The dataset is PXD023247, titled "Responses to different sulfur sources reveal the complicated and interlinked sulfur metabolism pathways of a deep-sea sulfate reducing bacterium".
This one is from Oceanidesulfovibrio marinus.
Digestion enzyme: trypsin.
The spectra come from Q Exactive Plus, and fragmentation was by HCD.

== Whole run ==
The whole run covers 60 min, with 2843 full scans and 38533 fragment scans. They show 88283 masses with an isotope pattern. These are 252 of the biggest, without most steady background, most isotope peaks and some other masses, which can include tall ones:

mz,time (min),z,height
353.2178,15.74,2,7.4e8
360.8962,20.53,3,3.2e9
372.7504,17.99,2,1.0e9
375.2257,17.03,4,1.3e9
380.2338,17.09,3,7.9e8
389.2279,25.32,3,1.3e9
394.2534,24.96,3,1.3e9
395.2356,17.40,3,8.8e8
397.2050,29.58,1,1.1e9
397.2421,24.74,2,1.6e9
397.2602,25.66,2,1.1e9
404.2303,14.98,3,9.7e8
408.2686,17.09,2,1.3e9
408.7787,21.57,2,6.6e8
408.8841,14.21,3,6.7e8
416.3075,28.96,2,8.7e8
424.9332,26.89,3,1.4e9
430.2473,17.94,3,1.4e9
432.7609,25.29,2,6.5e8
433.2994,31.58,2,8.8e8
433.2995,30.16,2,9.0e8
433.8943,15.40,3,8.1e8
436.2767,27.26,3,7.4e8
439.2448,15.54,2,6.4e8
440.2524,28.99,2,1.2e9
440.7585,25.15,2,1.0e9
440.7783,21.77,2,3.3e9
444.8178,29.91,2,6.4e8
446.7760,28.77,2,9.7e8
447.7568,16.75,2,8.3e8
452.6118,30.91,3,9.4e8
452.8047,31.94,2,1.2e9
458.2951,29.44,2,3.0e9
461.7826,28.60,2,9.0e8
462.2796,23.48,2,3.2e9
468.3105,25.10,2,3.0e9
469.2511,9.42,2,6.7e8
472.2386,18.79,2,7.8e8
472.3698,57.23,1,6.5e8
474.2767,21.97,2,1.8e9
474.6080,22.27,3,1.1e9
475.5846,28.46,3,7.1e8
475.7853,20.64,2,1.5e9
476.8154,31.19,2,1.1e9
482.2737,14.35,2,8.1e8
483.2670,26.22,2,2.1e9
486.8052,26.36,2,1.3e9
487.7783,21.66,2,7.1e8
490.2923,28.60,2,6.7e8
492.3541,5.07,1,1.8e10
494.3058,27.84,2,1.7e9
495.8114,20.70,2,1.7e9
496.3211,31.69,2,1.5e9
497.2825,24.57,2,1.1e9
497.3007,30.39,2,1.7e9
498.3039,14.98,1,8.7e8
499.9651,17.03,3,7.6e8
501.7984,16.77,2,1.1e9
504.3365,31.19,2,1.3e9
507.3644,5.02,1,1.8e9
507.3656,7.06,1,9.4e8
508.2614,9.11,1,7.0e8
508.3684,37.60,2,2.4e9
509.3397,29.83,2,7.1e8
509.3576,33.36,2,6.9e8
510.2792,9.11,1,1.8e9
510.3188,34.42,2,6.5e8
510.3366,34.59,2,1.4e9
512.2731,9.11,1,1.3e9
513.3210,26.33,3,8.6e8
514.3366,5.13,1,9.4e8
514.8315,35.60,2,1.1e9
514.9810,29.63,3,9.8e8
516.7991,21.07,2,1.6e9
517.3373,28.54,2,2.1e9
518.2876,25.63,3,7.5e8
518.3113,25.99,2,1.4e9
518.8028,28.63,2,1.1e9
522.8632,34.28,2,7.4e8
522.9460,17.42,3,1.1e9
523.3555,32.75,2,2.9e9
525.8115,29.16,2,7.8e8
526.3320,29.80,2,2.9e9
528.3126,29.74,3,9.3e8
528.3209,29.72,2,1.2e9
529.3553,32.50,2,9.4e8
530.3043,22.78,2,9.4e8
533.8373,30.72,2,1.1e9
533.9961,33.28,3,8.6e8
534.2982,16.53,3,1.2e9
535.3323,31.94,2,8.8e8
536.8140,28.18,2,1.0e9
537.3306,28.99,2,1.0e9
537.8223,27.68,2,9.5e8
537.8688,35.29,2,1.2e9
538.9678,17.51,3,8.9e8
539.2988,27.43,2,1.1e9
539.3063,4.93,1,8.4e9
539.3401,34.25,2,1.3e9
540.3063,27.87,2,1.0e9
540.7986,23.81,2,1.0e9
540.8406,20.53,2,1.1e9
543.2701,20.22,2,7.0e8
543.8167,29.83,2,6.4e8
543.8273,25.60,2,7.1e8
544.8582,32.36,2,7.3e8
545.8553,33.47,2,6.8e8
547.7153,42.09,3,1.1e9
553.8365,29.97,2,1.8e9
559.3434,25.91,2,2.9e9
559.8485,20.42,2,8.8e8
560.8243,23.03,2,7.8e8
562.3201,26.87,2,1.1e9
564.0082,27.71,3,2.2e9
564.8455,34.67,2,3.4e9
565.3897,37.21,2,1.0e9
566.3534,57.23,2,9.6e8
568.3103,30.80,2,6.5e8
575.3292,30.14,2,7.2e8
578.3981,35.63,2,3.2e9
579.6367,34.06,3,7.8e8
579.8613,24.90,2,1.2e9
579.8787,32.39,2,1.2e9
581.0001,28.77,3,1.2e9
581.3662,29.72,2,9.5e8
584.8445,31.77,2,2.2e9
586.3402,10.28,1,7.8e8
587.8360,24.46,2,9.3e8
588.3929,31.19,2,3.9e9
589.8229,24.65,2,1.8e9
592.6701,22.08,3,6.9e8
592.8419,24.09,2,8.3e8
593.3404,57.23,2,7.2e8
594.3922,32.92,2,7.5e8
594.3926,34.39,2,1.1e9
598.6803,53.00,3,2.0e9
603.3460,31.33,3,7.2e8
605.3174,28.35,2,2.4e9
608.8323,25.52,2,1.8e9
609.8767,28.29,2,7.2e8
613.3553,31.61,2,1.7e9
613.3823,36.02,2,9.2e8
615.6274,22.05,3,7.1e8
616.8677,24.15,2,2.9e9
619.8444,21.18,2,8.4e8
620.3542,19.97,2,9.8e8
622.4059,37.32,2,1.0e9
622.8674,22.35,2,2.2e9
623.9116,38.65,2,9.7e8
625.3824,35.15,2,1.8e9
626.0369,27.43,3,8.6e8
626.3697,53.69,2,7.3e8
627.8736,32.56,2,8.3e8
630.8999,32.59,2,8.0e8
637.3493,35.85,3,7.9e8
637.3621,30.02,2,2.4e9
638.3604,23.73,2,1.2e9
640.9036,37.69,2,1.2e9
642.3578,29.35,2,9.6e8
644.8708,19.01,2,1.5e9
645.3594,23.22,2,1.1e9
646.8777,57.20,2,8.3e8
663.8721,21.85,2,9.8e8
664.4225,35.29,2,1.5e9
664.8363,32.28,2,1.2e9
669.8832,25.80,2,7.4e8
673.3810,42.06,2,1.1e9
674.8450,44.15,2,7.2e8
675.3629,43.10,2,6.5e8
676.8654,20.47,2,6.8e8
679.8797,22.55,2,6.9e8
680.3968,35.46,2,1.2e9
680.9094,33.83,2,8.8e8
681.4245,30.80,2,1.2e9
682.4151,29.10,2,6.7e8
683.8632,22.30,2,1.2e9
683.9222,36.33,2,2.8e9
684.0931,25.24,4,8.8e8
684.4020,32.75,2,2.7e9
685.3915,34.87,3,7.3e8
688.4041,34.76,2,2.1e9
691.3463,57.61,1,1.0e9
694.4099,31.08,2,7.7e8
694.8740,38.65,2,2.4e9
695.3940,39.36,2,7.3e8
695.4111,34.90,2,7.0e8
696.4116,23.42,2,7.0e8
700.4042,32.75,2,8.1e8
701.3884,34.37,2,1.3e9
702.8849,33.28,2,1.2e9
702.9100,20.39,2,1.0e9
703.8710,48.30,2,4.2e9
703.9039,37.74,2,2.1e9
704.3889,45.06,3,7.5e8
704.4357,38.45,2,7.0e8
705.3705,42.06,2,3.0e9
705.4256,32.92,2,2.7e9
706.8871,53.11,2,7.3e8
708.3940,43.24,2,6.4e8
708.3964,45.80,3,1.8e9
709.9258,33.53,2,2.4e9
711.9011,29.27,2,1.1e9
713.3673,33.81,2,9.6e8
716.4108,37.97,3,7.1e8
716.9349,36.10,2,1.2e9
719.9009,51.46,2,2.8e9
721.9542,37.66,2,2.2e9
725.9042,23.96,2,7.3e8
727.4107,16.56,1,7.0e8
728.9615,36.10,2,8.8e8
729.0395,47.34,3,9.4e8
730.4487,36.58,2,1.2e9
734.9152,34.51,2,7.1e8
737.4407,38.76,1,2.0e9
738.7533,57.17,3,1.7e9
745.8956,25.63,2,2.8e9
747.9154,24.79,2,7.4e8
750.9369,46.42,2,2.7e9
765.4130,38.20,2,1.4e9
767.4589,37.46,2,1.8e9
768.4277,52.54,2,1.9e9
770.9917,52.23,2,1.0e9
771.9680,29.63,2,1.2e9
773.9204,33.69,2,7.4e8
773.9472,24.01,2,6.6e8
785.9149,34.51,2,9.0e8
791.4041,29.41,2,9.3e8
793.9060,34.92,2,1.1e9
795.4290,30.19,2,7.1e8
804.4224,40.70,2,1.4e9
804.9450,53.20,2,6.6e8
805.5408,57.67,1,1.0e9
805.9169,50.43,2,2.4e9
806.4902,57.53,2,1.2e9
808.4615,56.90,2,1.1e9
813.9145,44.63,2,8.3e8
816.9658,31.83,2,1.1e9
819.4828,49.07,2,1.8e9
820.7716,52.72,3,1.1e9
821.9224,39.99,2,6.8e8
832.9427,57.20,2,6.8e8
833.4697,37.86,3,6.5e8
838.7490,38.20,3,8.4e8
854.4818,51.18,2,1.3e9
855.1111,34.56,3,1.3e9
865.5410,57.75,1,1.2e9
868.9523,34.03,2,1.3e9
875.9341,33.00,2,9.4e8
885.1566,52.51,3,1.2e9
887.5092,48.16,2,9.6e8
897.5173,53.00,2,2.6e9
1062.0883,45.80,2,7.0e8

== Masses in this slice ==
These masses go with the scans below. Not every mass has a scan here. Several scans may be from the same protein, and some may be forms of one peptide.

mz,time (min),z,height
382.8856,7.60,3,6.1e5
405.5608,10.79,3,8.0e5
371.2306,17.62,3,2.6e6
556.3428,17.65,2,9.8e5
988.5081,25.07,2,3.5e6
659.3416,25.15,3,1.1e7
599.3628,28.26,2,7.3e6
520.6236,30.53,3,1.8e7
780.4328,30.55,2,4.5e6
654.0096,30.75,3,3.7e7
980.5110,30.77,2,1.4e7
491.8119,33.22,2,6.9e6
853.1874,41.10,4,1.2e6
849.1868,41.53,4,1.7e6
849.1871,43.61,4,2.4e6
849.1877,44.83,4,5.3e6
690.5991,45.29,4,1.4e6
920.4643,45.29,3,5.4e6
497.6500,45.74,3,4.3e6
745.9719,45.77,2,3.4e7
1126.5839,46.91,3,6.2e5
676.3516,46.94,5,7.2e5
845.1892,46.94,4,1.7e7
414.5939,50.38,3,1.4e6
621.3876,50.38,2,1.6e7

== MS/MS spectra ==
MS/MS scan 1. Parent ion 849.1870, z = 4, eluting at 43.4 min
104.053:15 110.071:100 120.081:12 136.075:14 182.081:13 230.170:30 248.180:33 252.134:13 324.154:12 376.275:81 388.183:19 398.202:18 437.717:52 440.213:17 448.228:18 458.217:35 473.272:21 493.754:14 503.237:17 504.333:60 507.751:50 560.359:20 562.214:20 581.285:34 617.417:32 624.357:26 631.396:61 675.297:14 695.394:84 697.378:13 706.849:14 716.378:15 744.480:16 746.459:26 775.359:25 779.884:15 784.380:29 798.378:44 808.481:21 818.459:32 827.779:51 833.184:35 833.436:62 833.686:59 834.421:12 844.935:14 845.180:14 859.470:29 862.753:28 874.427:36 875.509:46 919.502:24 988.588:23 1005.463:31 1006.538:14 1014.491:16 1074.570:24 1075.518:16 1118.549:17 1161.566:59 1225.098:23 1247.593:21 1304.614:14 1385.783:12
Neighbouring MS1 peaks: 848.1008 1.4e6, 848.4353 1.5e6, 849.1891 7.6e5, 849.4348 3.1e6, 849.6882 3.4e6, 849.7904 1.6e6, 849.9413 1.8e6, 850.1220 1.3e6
Peak identities: M immonium = 104.053, H immonium = 110.071, tag ion = 230.170, y1 = 376.275, y6^2+ = 473.272, y3-64 = 560.359, y3 = 624.357, y4-64 = 631.396, y4 = 695.394, y17^3+ = 697.378, y18^3+ = 716.378, y5-64 = 744.480, b5 = 775.359, b13^2+ = 798.378, y5 = 808.481, p-64^4+ = 833.184, p-64^4+ 13C = 833.436, p-64^4+ 13C2 = 833.686, p-17^4+ = 844.935, p-17^4+ 13C = 845.180, b22^3+ = 862.753, b6 = 874.427, b7 = 1005.463, y7 = 1074.570, b18^2+ = 1075.518, b8 = 1118.549, b21^2+ = 1225.098, b9 = 1247.593, b10 = 1304.614
Top candidate: (tmt)-EAGC(cam)QVMIEGPGHVPMNLVAEHIATM(ox)K(tmt) (0.99)

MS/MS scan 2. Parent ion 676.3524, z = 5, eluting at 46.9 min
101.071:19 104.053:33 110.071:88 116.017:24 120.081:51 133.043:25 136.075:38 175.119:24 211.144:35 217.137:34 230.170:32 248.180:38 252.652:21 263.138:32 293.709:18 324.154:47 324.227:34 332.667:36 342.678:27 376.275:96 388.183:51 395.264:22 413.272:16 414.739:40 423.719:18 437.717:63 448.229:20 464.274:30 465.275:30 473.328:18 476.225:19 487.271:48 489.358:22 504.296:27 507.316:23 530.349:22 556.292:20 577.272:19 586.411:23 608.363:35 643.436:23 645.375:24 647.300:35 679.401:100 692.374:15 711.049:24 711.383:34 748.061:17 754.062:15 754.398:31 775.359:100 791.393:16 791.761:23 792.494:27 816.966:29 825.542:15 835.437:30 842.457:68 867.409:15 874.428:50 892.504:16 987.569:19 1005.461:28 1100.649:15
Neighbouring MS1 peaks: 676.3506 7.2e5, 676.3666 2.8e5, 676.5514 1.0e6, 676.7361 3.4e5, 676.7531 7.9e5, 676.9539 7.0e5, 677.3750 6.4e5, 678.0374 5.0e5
Relative to scan 1, the neutral mass is about 15.99 Da lighter. The peaks in common include scan 1's b5, b6, b7 and y1. Shifted by that mass, divided by the ion's charge: scan 1's y3 to 608.363, y4 to 679.401, y6^2+ to 465.275, y18^3+ to 711.049.
Peak identities: Q immonium = 101.071, M immonium = 104.053, H immonium = 110.071, C(cam) immonium = 133.043, tag ion = 230.170, y1 = 376.275, y6^2+ = 465.275, b3 = 487.271, y2 = 507.316, y3 = 608.363, b4 = 647.300, y4 = 679.401, y18^3+ = 711.049, y18^3+ 13C = 711.383, y19^3+ = 754.062, y19^3+ 13C = 754.398, b5 = 775.359, y20^3+ = 791.761, y21^3+ = 835.437, y13^2+ = 842.457, b6 = 874.428, b7 = 1005.461
Top candidate: (tmt)-EAGC(cam)QVMIEGPGHVPMNLVAEHIATMK(tmt) (0.99)

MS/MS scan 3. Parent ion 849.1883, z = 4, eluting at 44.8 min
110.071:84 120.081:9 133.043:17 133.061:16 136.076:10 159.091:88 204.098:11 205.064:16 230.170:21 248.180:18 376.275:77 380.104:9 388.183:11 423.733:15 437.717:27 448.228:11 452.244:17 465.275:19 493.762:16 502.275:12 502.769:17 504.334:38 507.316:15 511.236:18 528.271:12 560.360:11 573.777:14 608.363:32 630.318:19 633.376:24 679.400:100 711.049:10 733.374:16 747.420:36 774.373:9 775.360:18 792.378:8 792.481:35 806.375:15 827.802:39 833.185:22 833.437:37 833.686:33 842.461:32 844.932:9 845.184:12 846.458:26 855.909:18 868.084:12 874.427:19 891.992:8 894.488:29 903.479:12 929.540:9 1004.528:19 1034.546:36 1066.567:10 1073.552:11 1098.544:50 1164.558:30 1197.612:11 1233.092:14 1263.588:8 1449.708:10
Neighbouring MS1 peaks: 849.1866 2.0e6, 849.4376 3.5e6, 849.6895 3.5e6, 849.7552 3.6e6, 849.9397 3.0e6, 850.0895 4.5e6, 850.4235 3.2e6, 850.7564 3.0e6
The same precursor as scan 1. A modification may sit on another residue here, which would move the fragments between the two sites. The peaks in common include that scan's b5, b6 and y1.
Peak identities: H immonium = 110.071, C(cam) immonium = 133.043, tag ion = 230.170, y1 = 376.275, y6^2+ = 465.275, y2 = 507.316, y3 = 608.363, y4 = 679.400, y18^3+ = 711.049, b5 = 775.360, y5 = 792.481, b13^2+ = 806.375, p-64^4+ = 833.185, p-64^4+ 13C = 833.437, p-64^4+ 13C2 = 833.686, y13^2+ = 842.461, p-17^4+ = 844.932, p-17^4+ 13C = 845.184, b14^2+ = 855.909, b22^3+ = 868.084, b6 = 874.427, y14^2+ = 891.992, y6 = 929.540, b21^2+ = 1233.092, b9 = 1263.588
Top candidate: (tmt)-EAGC(cam)QVM(ox)IEGPGHVPMNLVAEHIATMK(tmt) (0.90)
Likely also present: (tmt)-AVEM(ox)GLGTC(cam)WVGM(ox)FNEQK(tmt), 3+, precursor 849.76. Ions: y2 = 504.334, y3 = 633.376, b5 = 733.374, y4 = 747.420, b6 = 846.458, y5 = 894.488, b7 = 903.479, b8 = 1004.528, y7 = 1098.544, b9 = 1164.558, y8 = 1197.612, b11 = 1449.708

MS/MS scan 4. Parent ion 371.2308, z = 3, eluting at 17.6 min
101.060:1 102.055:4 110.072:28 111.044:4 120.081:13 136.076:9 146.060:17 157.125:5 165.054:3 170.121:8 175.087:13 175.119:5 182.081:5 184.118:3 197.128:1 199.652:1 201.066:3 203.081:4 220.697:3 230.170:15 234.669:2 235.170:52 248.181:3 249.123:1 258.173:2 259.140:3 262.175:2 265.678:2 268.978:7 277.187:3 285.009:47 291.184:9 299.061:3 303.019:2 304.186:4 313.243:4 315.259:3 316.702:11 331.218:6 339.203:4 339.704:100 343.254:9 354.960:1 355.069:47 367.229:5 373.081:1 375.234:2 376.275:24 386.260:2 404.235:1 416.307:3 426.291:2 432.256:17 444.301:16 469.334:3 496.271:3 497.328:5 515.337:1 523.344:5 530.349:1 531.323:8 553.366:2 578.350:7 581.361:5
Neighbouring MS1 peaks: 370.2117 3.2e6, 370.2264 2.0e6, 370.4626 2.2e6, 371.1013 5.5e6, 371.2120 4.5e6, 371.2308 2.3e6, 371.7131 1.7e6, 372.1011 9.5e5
Peak identities: H immonium = 110.072, y1 = 175.119, tag ion = 230.170, y2-17 = 259.140, b3^2+ = 291.184, b1 = 331.218, y3 = 375.234, a2 = 416.307, b2-18 = 426.291, y4 = 432.256, b2 = 444.301, y5 = 531.323, a3 = 553.366, b3 = 581.361
Top candidate: (tmt)-TLHVGVTR (0.99)

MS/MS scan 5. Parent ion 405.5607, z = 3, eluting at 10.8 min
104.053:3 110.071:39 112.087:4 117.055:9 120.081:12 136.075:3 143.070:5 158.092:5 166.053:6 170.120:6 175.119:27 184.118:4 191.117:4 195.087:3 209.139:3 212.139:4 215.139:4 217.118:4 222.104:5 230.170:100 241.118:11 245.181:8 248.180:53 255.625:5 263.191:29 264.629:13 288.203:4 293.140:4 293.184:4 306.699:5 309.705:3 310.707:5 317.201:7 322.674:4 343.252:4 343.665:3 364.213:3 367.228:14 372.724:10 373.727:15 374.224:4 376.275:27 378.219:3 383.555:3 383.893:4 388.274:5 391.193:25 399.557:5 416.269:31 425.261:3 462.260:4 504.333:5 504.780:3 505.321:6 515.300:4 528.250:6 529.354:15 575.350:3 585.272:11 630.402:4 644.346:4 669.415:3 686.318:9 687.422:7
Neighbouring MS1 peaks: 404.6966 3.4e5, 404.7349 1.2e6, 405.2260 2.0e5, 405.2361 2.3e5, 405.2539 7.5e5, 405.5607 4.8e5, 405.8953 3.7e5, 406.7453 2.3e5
Peak identities: H immonium = 110.071, R-17 immonium = 112.087, y1-17 = 158.092, y1 = 175.119, tag ion = 230.170, y4-18^2+ = 255.625, y4^2+ = 264.629, y5^2+ = 293.140, b1 = 317.201, y6^2+ = 343.665, a2 = 388.274, y3 = 391.193, p-18^3+ = 399.557, b2 = 416.269, y4 = 528.250, b3 = 529.354, y5 = 585.272, b4 = 630.402, b5-18 = 669.415, y6 = 686.318, b5 = 687.422
Top candidate: (tmt)-SVLTGHSER (0.99)

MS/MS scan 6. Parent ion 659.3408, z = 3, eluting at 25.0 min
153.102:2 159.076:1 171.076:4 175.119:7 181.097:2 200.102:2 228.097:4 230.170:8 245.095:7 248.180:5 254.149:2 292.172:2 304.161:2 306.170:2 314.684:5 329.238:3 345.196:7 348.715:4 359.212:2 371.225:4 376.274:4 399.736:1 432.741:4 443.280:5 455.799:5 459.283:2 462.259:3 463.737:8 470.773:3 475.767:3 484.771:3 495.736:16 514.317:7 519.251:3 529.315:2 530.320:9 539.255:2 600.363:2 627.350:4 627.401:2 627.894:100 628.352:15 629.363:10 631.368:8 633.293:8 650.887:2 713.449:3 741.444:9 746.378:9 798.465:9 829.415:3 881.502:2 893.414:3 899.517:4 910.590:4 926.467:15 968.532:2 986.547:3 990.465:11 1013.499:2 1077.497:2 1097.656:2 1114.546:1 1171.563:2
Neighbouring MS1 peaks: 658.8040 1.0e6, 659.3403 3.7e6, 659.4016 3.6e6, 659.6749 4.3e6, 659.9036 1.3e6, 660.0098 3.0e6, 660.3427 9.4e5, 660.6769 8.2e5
Peak identities: y1 = 175.119, tag ion = 230.170, y2 = 304.161, b1 = 329.238, b2 = 443.280, y8-64^2+ = 463.737, y8^2+ = 495.736, b3 = 514.317, y4 = 519.251, y9^2+ = 539.255, y5 = 633.293, a5 = 713.449, b5 = 741.444, y6 = 746.378, b6 = 798.465, y7-64 = 829.415, b7-18 = 881.502, y7 = 893.414, b7 = 899.517, y8-64 = 926.467, b8-18 = 968.532, b8 = 986.547, y8 = 990.465, y9-64 = 1013.499, y9 = 1077.497, y10-64 = 1114.546, y11-64 = 1171.563
Top candidate: (tmt)-VNANIGTSPM(ox)LNNTER (0.99)

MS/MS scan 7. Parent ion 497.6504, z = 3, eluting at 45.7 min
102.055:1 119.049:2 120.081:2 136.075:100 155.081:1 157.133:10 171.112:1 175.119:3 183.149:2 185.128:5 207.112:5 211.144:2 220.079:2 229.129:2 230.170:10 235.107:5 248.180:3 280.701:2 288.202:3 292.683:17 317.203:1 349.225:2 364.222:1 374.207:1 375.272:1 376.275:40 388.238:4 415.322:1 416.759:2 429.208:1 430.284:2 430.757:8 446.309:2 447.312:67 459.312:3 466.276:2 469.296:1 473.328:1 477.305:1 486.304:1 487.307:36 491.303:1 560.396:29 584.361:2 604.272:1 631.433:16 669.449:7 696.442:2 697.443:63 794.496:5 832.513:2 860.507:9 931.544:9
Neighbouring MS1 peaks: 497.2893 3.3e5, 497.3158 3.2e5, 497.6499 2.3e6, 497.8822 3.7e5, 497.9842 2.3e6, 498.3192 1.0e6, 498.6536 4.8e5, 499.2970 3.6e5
Peak identities: Y immonium = 136.075, int(AL-28) = 157.133, int(PL-28) = 183.149, int(AL) = 185.128, int(YA-28) = 207.112, int(PL) = 211.144, tag ion = 230.170, int(YA) = 235.107, y3^2+ = 280.701, int(PLY) = 374.207, y1 = 376.275, b2 = 388.238, y2-17 = 430.284, y2 = 447.312, a3 = 459.312, b3-18 = 469.296, b3 = 487.307, y3 = 560.396, b4 = 584.361, y4 = 631.433, a5 = 669.449, b5 = 697.443, y5 = 794.496, a6 = 832.513, b6 = 860.507, b7 = 931.544
Top candidate: (tmt)-GTVPLYALAK(tmt) (0.99)

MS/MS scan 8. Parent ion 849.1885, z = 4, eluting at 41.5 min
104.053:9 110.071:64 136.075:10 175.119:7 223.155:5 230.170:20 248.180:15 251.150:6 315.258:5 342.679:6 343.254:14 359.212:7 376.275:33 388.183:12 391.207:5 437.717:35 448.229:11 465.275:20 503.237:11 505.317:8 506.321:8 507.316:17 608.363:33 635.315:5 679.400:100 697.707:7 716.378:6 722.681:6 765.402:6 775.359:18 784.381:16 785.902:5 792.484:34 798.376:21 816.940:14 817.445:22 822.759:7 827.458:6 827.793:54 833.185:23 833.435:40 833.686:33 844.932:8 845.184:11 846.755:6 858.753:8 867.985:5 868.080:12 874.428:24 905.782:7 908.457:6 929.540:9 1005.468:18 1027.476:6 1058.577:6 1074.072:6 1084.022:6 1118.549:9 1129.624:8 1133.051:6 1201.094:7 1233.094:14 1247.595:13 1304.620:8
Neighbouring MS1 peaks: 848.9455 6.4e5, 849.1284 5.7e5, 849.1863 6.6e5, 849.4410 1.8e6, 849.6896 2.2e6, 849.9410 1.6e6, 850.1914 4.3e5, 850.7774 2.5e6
The same precursor as scan 3, but 3 min earlier. A modification may sit on another residue here, which would move the fragments between the two sites. Recurring here: scan 3's b22^3+, y1, y2, y3, y4, y5, y6 and y6^2+.
Peak identities: M immonium = 104.053, H immonium = 110.071, int(HI-28) = 223.155, tag ion = 230.170, int(HI) = 251.150, b1 = 359.212, y1 = 376.275, int(PGHV) = 391.207, y6^2+ = 465.275, y2 = 507.316, y3 = 608.363, y4 = 679.400, y18^3+ = 716.378, b5 = 775.359, y5 = 792.484, b13^2+ = 798.376, p-64^4+ = 833.185, p-64^4+ 13C = 833.435, p-64^4+ 13C2 = 833.686, p-17^4+ = 844.932, p-17^4+ 13C = 845.184, b22^3+ = 868.080, b6 = 874.428, b23^3+ = 905.782, y6 = 929.540, b7 = 1005.468, y7 = 1058.577, y18^2+ = 1074.072, b8 = 1118.549, y8 = 1129.624, b19^2+ = 1133.051, b21^2+ = 1233.094, b9 = 1247.595, b10 = 1304.620
Top candidate: (tmt)-EAGC(cam)QVMIEGPGHVPM(ox)NLVAEHIATMK(tmt) (0.99)

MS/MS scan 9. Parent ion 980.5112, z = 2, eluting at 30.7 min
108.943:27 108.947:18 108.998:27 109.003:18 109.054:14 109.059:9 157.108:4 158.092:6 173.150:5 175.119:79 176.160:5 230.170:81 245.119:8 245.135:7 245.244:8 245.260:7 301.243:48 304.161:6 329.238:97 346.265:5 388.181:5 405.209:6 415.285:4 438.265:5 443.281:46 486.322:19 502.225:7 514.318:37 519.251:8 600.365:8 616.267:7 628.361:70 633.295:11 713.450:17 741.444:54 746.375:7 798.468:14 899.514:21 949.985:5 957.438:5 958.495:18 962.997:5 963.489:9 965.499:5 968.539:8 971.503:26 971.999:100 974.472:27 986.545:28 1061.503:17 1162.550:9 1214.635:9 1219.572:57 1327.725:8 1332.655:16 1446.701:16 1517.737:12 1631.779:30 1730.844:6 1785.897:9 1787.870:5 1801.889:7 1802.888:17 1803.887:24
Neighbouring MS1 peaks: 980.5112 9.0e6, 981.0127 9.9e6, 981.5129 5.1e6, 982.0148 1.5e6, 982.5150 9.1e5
Relative to scan 6, the neutral mass is about 15.99 Da lighter. Shared peaks include that scan's b6, b7, b8, y1, y2, y4, y5 and y6. Moved by the same mass: scan 6's y8 to 974.472, y9 to 1061.503.
Peak identities: y1-18 = 157.108, y1-17 = 158.092, y1 = 175.119, tag ion = 230.170, a1 = 301.243, y2 = 304.161, b1 = 329.238, y3-17 = 388.181, y3 = 405.209, a2 = 415.285, b2 = 443.281, a3 = 486.322, y4-17 = 502.225, b3 = 514.318, y4 = 519.251, a4 = 600.365, y5-17 = 616.267, b4 = 628.361, y5 = 633.295, a5 = 713.450, b5 = 741.444, y6 = 746.375, b6 = 798.468, b7 = 899.514, y8-17 = 957.438, b8-18 = 968.539, p-18^2+ = 971.503, p-17^2+ = 971.999, y8 = 974.472, b8 = 986.545, y9 = 1061.503, y10 = 1162.550, b10 = 1214.635, y11 = 1219.572, b11 = 1327.725, y12 = 1332.655, y13 = 1446.701, y14 = 1517.737, y15 = 1631.779, b15 = 1785.897
Top candidate: (tmt)-VNANIGTSPMLNNTER (0.99)

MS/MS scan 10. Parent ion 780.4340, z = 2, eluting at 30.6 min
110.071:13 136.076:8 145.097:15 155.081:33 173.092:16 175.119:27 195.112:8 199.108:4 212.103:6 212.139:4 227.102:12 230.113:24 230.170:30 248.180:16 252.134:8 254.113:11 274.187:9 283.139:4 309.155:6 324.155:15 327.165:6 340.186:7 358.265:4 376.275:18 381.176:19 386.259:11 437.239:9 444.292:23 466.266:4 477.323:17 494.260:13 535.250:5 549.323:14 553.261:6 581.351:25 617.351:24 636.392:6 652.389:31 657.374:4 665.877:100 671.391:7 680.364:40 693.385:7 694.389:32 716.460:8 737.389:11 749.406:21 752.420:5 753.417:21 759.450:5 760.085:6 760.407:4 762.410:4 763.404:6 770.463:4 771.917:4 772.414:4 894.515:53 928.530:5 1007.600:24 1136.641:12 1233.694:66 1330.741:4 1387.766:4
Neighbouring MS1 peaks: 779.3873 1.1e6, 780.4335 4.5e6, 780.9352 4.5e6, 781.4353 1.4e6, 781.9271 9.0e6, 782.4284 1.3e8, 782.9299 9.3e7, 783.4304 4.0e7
Peak identities: H immonium = 110.071, a2 = 145.097, b2-18 = 155.081, b2 = 173.092, y1 = 175.119, int(PP) = 195.112, int(PE-28) = 199.108, b3-18 = 212.103, int(PE) = 227.102, b3 = 230.113, int(GPP) = 252.134, y2 = 274.187, b4-18 = 309.155, int(PPE) = 324.155, b4 = 327.165, int(PEI) = 340.186, int(GPPE) = 381.176, int(PPEI) = 437.239, y4 = 444.292, b6-18 = 535.250, b6 = 553.261, y5 = 581.351, y11^2+ = 617.351, y6 = 652.389, y12^2+ = 665.877, y13^2+ = 694.389, p-17^2+ = 771.917, p-17^2+ 13C = 772.414, y8 = 894.515, y9 = 1007.600, y10 = 1136.641, y11 = 1233.694, y12 = 1330.741, y13 = 1387.766
Top candidate: TAGPPEILEAHGIVR (0.99)

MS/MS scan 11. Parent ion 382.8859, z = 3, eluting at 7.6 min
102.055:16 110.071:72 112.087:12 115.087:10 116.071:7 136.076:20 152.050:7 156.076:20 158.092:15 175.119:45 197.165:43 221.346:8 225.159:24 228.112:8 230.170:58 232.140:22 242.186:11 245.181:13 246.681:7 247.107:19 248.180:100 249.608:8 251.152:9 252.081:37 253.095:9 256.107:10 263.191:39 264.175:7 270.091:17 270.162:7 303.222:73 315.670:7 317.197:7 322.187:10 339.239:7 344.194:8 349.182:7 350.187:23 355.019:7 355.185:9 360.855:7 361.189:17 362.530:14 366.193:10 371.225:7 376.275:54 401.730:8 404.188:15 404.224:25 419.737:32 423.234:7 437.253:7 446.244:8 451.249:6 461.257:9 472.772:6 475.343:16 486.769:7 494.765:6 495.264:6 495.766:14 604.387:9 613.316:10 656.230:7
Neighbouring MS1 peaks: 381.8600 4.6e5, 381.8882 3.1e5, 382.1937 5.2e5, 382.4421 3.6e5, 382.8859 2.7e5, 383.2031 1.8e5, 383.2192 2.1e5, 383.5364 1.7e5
Peak identities: E immonium = 102.055, R-17 immonium = 112.087, y1-17 = 158.092, y1 = 175.119, tag ion = 230.170, b2^2+ = 251.152, b3^2+ = 315.670, y3 = 317.197, y7^2+ = 401.730, y4 = 404.224, b6^2+ = 451.249, b7^2+ = 486.769, b3-17 = 613.316
Top candidate: (tmt)-DREISAAR (0.90)

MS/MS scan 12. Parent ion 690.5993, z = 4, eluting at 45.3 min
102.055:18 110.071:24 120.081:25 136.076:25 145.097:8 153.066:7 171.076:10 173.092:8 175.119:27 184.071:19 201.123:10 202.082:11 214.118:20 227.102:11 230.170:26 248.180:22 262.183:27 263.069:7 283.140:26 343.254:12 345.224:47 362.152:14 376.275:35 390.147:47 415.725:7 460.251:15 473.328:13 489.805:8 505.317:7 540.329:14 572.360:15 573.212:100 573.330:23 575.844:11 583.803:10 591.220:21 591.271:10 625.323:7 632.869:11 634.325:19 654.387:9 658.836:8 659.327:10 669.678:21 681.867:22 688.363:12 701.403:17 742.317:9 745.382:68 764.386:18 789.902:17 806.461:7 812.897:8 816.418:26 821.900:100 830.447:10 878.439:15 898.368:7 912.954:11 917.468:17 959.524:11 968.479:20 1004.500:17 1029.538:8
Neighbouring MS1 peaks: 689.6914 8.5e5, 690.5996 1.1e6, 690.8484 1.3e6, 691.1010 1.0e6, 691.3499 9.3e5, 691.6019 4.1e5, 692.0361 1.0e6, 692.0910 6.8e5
Peak identities: E immonium = 102.055, H immonium = 110.071, int(TA-28) = 145.097, int(TA) = 173.092, y1 = 175.119, int(LS) = 201.123, tag ion = 230.170, int(M(ox)D) = 263.069, b1 = 343.254, y3 = 345.224, y4 = 460.251, a3 = 473.328, b4 = 572.360, y5 = 573.330, b10^2+ = 583.803, b11-18^2+ = 625.323, b11^2+ = 634.325, b12-18^2+ = 681.867, y6 = 688.363, b5 = 701.403, y7 = 745.382, b13^2+ = 764.386, b14-18^2+ = 812.897, y8 = 816.418, b14^2+ = 821.900, b6 = 830.447, b15^2+ = 878.439, b16-18^2+ = 912.954, y9 = 917.468, y10 = 1004.500, b9 = 1029.538
Top candidate: (tmt)-LASAEEAGAHTIM(ox)DLSTAGDLDGIR (0.99)

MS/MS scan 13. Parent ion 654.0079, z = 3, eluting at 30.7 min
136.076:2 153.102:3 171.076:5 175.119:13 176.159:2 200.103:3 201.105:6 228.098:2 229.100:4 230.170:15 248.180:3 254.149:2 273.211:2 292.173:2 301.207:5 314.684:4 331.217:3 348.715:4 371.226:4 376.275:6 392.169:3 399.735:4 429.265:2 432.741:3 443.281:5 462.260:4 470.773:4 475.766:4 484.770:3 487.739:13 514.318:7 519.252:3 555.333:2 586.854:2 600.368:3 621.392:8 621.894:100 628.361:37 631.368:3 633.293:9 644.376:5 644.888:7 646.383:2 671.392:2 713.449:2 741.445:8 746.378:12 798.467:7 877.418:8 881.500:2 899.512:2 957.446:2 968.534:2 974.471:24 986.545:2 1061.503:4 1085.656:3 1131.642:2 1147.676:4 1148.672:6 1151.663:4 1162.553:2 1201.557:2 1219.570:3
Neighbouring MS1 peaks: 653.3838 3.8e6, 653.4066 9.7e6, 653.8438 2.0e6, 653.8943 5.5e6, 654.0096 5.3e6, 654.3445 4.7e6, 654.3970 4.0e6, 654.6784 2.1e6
Same neutral mass as scan 9, at another charge and at about the same time. The peaks in common include scan 9's y1, y4, y5, y6, y8, y9, y10 and y11.
Peak identities: y1 = 175.119, tag ion = 230.170, b2 = 443.281, y8^2+ = 487.739, b3 = 514.318, y4 = 519.252, a4 = 600.368, b4 = 628.361, y5 = 633.293, a5 = 713.449, b5 = 741.445, y6 = 746.378, b6 = 798.467, y7 = 877.418, b7-18 = 881.500, b7 = 899.512, y8-17 = 957.446, b8-18 = 968.534, y8 = 974.471, b8 = 986.545, y9 = 1061.503, y10 = 1162.553, y11-18 = 1201.557, y11 = 1219.570
Top candidate: (tmt)-VNANIGTSPMLNNTER (0.99)

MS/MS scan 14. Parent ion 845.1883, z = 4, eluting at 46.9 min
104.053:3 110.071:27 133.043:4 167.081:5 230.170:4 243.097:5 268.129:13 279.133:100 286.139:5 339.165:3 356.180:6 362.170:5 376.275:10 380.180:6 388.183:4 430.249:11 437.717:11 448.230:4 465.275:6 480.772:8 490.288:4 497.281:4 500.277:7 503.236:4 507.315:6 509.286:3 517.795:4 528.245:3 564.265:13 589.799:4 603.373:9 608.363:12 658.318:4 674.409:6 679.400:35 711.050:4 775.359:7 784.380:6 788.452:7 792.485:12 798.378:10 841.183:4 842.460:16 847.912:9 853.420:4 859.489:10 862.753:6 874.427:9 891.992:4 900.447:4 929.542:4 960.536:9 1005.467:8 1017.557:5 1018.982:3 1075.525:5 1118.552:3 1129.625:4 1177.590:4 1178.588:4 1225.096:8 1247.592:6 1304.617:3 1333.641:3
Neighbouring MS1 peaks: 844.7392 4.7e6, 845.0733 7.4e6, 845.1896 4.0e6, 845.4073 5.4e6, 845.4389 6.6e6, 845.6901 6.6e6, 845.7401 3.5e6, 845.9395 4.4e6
Same neutral mass as scan 2, at another charge and at about the same time. Shared peaks include scan 2's b7, y1, y2, y3, y4, y6^2+, y13^2+ and y18^3+.
Peak identities: M immonium = 104.053, H immonium = 110.071, C(cam) immonium = 133.043, tag ion = 230.170, y1 = 376.275, b2 = 430.249, y6^2+ = 465.275, y2-17 = 490.288, y2 = 507.315, y3 = 608.363, y4 = 679.400, y18^3+ = 711.050, b5 = 775.359, y5 = 792.485, b13^2+ = 798.378, y13^2+ = 842.460, b14^2+ = 847.912, b22^3+ = 862.753, b6 = 874.427, y14^2+ = 891.992, b23^3+ = 900.447, y6 = 929.542, b7 = 1005.467, b17^2+ = 1018.982, b18^2+ = 1075.525, b8 = 1118.552, y8 = 1129.625, b21^2+ = 1225.096, b9 = 1247.592, b10 = 1304.617
Top candidate: (tmt)-EAGC(cam)QVMIEGPGHVPMNLVAEHIATMK(tmt) (0.99)

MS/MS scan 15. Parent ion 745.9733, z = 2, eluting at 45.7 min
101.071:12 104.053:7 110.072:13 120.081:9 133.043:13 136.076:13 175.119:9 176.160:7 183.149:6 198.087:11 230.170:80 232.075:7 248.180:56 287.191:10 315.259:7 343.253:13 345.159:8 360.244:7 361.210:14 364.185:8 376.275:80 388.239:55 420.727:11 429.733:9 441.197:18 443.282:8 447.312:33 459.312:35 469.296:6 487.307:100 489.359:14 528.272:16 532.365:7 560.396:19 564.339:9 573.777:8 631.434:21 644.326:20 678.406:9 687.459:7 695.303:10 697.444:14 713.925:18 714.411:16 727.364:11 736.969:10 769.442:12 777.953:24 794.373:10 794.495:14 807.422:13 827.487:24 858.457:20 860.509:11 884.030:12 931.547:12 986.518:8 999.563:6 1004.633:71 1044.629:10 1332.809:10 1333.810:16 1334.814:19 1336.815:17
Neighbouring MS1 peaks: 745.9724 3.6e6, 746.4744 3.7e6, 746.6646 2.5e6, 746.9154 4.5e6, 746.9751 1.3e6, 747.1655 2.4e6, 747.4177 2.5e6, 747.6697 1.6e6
Same neutral mass as scan 7, at another charge and at about the same time. Shared peaks include that scan's b5, b6, b7, y1, y2, y3, y4 and y5.
Peak identities: Y immonium = 136.076, tag ion = 230.170, b1 = 287.191, a2 = 360.244, y1 = 376.275, b2 = 388.239, y2 = 447.312, a3 = 459.312, b3-18 = 469.296, b3 = 487.307, y3 = 560.396, y4 = 631.434, b5 = 697.444, p-18^2+ = 736.969, y5 = 794.495, b6 = 860.509, b7 = 931.547, y7 = 1004.633, b8 = 1044.629
Top candidate: (tmt)-GTVPLYALAK(tmt) (0.99)

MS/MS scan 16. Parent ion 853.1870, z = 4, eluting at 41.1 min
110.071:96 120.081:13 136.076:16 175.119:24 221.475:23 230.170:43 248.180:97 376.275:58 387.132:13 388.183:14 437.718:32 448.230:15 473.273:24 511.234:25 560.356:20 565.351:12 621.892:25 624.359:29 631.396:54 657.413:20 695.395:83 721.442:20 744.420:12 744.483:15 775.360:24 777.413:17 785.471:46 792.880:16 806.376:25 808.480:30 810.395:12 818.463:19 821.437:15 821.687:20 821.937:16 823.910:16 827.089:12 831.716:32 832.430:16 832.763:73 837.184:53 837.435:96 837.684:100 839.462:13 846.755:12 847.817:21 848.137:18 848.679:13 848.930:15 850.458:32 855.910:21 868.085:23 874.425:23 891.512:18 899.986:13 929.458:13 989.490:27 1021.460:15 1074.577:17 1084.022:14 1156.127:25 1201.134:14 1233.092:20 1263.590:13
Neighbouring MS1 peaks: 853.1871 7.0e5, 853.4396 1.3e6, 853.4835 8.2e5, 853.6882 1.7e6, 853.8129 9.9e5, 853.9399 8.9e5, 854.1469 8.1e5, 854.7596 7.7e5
Compared with scan 8, this peptide measures about 15.99 Da heavier. Recurring here: scan 8's b5, b6, b21^2+, b22^3+ and y1. Moved by the same mass, divided by the ion's charge: that scan's b7 to 1021.460, b9 to 1263.590, b13^2+ to 806.376, y3 to 624.359, y4 to 695.395.
Peak identities: H immonium = 110.071, tag ion = 230.170, y1 = 376.275, y6^2+ = 473.273, y3-64 = 560.356, y3 = 624.359, y4-64 = 631.396, y4 = 695.395, y5-64 = 744.483, b5 = 775.360, b13^2+ = 806.376, y5 = 808.480, y13-64^2+ = 818.463, p-64^4+ = 837.184, p-64^4+ 13C = 837.435, p-64^4+ 13C2 = 837.684, p-18^4+ = 848.679, p-17^4+ = 848.930, y13^2+ = 850.458, b14^2+ = 855.910, b22^3+ = 868.085, b6 = 874.425, y14^2+ = 899.986, b24^3+ = 929.458, b7 = 1021.460, y7 = 1074.577, b21^2+ = 1233.092, b9 = 1263.590
Top candidate: (tmt)-EAGC(cam)QVM(ox)IEGPGHVPMNLVAEHIATM(ox)K(tmt) (0.90)

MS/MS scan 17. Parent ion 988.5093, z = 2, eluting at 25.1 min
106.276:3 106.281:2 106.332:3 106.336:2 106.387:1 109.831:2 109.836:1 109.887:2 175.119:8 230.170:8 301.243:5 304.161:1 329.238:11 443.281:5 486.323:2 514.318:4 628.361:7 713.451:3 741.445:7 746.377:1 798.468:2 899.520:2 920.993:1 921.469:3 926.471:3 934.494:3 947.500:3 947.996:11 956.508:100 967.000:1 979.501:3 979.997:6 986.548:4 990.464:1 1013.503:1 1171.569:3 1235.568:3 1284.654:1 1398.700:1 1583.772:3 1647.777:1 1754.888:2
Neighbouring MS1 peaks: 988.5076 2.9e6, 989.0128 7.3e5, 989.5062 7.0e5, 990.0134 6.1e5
The same neutral mass as scan 6, in a different charge state and at about the same time. The peaks in common include that scan's b5, b6, b7, b8, y1, y2, y6 and y8.
Peak identities: y1 = 175.119, tag ion = 230.170, a1 = 301.243, y2 = 304.161, b1 = 329.238, b2 = 443.281, a3 = 486.323, b3 = 514.318, b4 = 628.361, a5 = 713.451, b5 = 741.445, y6 = 746.377, b6 = 798.468, b7 = 899.520, y8-64 = 926.471, p-64^2+ = 956.508, p-18^2+ = 979.501, p-17^2+ = 979.997, b8 = 986.548, y8 = 990.464, y9-64 = 1013.503, y11-64 = 1171.569, y11 = 1235.568, y12-64 = 1284.654, y13-64 = 1398.700, y15-64 = 1583.772, y15 = 1647.777
Top candidate: (tmt)-VNANIGTSPM(ox)LNNTER (0.99)

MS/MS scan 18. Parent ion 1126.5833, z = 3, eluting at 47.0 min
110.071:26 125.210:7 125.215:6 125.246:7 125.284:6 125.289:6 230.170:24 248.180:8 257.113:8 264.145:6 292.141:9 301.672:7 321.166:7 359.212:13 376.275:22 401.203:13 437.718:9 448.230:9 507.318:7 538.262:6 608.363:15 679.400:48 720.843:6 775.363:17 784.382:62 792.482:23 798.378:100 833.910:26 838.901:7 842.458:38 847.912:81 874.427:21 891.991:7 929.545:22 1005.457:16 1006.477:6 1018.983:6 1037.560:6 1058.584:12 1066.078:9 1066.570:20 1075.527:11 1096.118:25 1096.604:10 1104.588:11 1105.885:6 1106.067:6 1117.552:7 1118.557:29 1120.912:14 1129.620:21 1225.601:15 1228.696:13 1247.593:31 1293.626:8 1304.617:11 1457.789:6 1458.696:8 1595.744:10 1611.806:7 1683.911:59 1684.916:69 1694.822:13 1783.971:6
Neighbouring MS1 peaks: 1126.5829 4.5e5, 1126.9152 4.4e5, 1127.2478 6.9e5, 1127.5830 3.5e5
The same neutral mass as scan 2, at another charge and at about the same time. Recurring here: scan 2's b5, b6, b7, y1, y2, y3, y4 and y13^2+.
Peak identities: H immonium = 110.071, tag ion = 230.170, int(PGH) = 292.141, b1 = 359.212, y1 = 376.275, y2 = 507.318, y3 = 608.363, y4 = 679.400, b5 = 775.363, y5 = 792.482, b13^2+ = 798.378, b14-18^2+ = 838.901, y13^2+ = 842.458, b14^2+ = 847.912, b6 = 874.427, y14^2+ = 891.991, y6 = 929.545, b7 = 1005.457, b17^2+ = 1018.983, y17^2+ = 1037.560, y7 = 1058.584, y18^2+ = 1066.078, y18^2+ 13C = 1066.570, b18^2+ = 1075.527, b8 = 1118.557, p-17^3+ = 1120.912, y8 = 1129.620, y9 = 1228.696, b9 = 1247.593, b22^2+ = 1293.626, b10 = 1304.617, b12 = 1458.696, b13 = 1595.744, y13 = 1683.911, y13 13C = 1684.916, b14 = 1694.822
Top candidate: (tmt)-EAGC(cam)QVMIEGPGHVPMNLVAEHIATMK(tmt) (0.99)

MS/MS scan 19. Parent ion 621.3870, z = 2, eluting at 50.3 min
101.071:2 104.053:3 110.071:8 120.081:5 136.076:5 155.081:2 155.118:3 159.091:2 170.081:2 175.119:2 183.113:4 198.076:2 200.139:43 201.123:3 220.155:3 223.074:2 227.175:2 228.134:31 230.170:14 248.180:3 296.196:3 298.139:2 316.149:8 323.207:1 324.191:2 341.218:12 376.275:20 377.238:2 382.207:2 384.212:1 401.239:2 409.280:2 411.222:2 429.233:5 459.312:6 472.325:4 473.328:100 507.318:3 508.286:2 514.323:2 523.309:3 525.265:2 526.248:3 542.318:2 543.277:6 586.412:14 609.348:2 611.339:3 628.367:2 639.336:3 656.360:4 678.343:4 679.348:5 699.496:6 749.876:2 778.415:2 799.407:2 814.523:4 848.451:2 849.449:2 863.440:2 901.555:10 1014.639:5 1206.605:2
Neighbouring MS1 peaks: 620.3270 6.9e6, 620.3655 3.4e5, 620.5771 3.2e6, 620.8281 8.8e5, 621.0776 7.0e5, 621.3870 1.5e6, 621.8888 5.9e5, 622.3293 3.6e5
Peak identities: int(LS-18) = 183.113, a2 = 200.139, int(LS) = 201.123, int(IL) = 227.175, b2 = 228.134, tag ion = 230.170, int(LSD-18) = 298.139, int(LSD) = 316.149, b3-18 = 323.207, b3-17 = 324.191, b3 = 341.218, y1 = 376.275, b4-17 = 411.222, int(ILSD) = 429.233, y2 = 473.328, b5-18 = 525.265, b5-17 = 526.248, b5 = 543.277, y3 = 586.412, a6 = 628.367, b6-17 = 639.336, b6 = 656.360, y4 = 699.496, y5 = 814.523, y6 = 901.555, y7 = 1014.639
Top candidate: NILSDLLPK(tmt) (0.99)

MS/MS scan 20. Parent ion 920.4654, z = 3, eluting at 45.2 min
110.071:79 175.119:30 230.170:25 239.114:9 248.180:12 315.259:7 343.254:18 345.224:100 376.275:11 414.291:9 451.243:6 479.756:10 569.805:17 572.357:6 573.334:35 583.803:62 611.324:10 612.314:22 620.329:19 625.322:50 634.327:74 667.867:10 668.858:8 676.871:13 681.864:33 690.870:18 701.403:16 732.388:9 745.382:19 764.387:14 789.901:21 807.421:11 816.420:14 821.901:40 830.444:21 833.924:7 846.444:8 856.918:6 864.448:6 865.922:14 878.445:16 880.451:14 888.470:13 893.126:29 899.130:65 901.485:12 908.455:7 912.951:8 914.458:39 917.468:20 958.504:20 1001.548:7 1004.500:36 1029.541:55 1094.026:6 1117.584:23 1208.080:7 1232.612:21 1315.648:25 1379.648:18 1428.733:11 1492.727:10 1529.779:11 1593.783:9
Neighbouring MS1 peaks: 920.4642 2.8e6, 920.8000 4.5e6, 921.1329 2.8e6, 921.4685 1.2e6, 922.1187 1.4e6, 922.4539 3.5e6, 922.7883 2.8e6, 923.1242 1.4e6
The same neutral mass as scan 12, at another charge and at about the same time. Recurring here: scan 12's b15^2+, y1, y3, y5, y7, y8, y9 and y10.
Peak identities: H immonium = 110.071, y1 = 175.119, tag ion = 230.170, int(HT) = 239.114, a1 = 315.259, b1 = 343.254, y3 = 345.224, b2 = 414.291, b4 = 572.357, y5 = 573.334, b10^2+ = 583.803, b11-18^2+ = 625.322, b11^2+ = 634.327, b12-18^2+ = 681.864, b12^2+ = 690.870, b5 = 701.403, y7 = 745.382, b13^2+ = 764.387, y8 = 816.420, b14^2+ = 821.901, b6 = 830.444, y16-64^2+ = 833.924, y16-18^2+ = 856.918, y16^2+ = 865.922, b15^2+ = 878.445, p-64^3+ = 899.130, b7 = 901.485, b16-18^2+ = 912.951, p-18^3+ = 914.458, y9 = 917.468, b8 = 958.504, a9 = 1001.548, y10 = 1004.500, b9 = 1029.541, b20^2+ = 1094.026, y11 = 1117.584, b22^2+ = 1208.080, y12 = 1232.612, y13-64 = 1315.648, y13 = 1379.648, y14-64 = 1428.733, y14 = 1492.727, y15-64 = 1529.779, y15 = 1593.783
Top candidate: (tmt)-LASAEEAGAHTIM(ox)DLSTAGDLDGIR (0.99)

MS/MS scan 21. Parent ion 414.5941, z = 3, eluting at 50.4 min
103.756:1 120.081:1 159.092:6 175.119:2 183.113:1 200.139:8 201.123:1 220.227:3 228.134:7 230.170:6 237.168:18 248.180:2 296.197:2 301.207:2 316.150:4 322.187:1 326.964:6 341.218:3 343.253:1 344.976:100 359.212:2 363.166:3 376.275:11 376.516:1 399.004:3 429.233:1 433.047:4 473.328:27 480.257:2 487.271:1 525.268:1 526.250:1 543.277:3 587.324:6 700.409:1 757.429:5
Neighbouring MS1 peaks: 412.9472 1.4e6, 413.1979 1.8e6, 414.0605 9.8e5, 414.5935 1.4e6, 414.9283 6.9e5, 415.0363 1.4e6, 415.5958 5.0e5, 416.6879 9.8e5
Same neutral mass as scan 19, in a different charge state and at about the same time. Shared peaks include that scan's b2, b3, b5, y1 and y2.
Peak identities: a2 = 200.139, b2 = 228.134, tag ion = 230.170, y2^2+ = 237.168, int(LSD) = 316.150, b3 = 341.218, y1 = 376.275, int(ILSD) = 429.233, y2 = 473.328, b5-18 = 525.268, b5-17 = 526.250, b5 = 543.277
Top candidate: NILSDLLPK(tmt) (0.99)

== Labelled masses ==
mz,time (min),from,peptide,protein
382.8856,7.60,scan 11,(tmt)-DREISAAR,thiC
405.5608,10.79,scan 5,(tmt)-SVLTGHSER,tpiA
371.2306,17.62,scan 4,(tmt)-TLHVGVTR,thiC
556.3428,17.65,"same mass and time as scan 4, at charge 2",(tmt)-TLHVGVTR,thiC
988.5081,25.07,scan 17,(tmt)-VNANIGTSPM(ox)LNNTER,thiC
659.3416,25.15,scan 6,(tmt)-VNANIGTSPM(ox)LNNTER,thiC
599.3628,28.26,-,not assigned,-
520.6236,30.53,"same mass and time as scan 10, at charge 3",TAGPPEILEAHGIVR,tpiA
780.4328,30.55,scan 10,TAGPPEILEAHGIVR,tpiA
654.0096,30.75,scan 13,(tmt)-VNANIGTSPMLNNTER,thiC
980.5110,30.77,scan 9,(tmt)-VNANIGTSPMLNNTER,thiC
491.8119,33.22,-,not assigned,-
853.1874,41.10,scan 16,(tmt)-EAGC(cam)QVM(ox)IEGPGHVPMNLVAEHIATM(ox)K(tmt),thiC
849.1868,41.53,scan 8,(tmt)-EAGC(cam)QVMIEGPGHVPM(ox)NLVAEHIATMK(tmt),thiC
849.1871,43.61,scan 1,(tmt)-EAGC(cam)QVMIEGPGHVPMNLVAEHIATM(ox)K(tmt),thiC
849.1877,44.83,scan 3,(tmt)-EAGC(cam)QVM(ox)IEGPGHVPMNLVAEHIATMK(tmt),thiC
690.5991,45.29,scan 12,(tmt)-LASAEEAGAHTIM(ox)DLSTAGDLDGIR,thiC
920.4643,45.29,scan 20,(tmt)-LASAEEAGAHTIM(ox)DLSTAGDLDGIR,thiC
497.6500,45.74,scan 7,(tmt)-GTVPLYALAK(tmt),thiC
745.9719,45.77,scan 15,(tmt)-GTVPLYALAK(tmt),thiC
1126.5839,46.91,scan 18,(tmt)-EAGC(cam)QVMIEGPGHVPMNLVAEHIATMK(tmt),thiC
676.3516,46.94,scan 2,(tmt)-EAGC(cam)QVMIEGPGHVPMNLVAEHIATMK(tmt),thiC
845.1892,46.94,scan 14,(tmt)-EAGC(cam)QVMIEGPGHVPMNLVAEHIATMK(tmt),thiC
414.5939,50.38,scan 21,NILSDLLPK(tmt),tpiA
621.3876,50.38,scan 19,NILSDLLPK(tmt),tpiA

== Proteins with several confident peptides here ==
- Scans 1, 2, 3, 4, 6, 7, 8, 9, 11, 12, 13, 14, 15, 16, 17, 18 and 20: 6 peptides of Phosphomethylpyrimidine synthase (thiC, A0ABX6NIP5). These scans cover residues 65-80, 85-109, 121-130, 163-170, 259-285 and 371-378 of its 425 residues.
- Scans 5, 10, 19 and 21: 3 peptides of Triosephosphate isomerase (tpiA, A0ABX6NBZ8). These scans cover residues 91-99 and 179-202 of its 250 residues.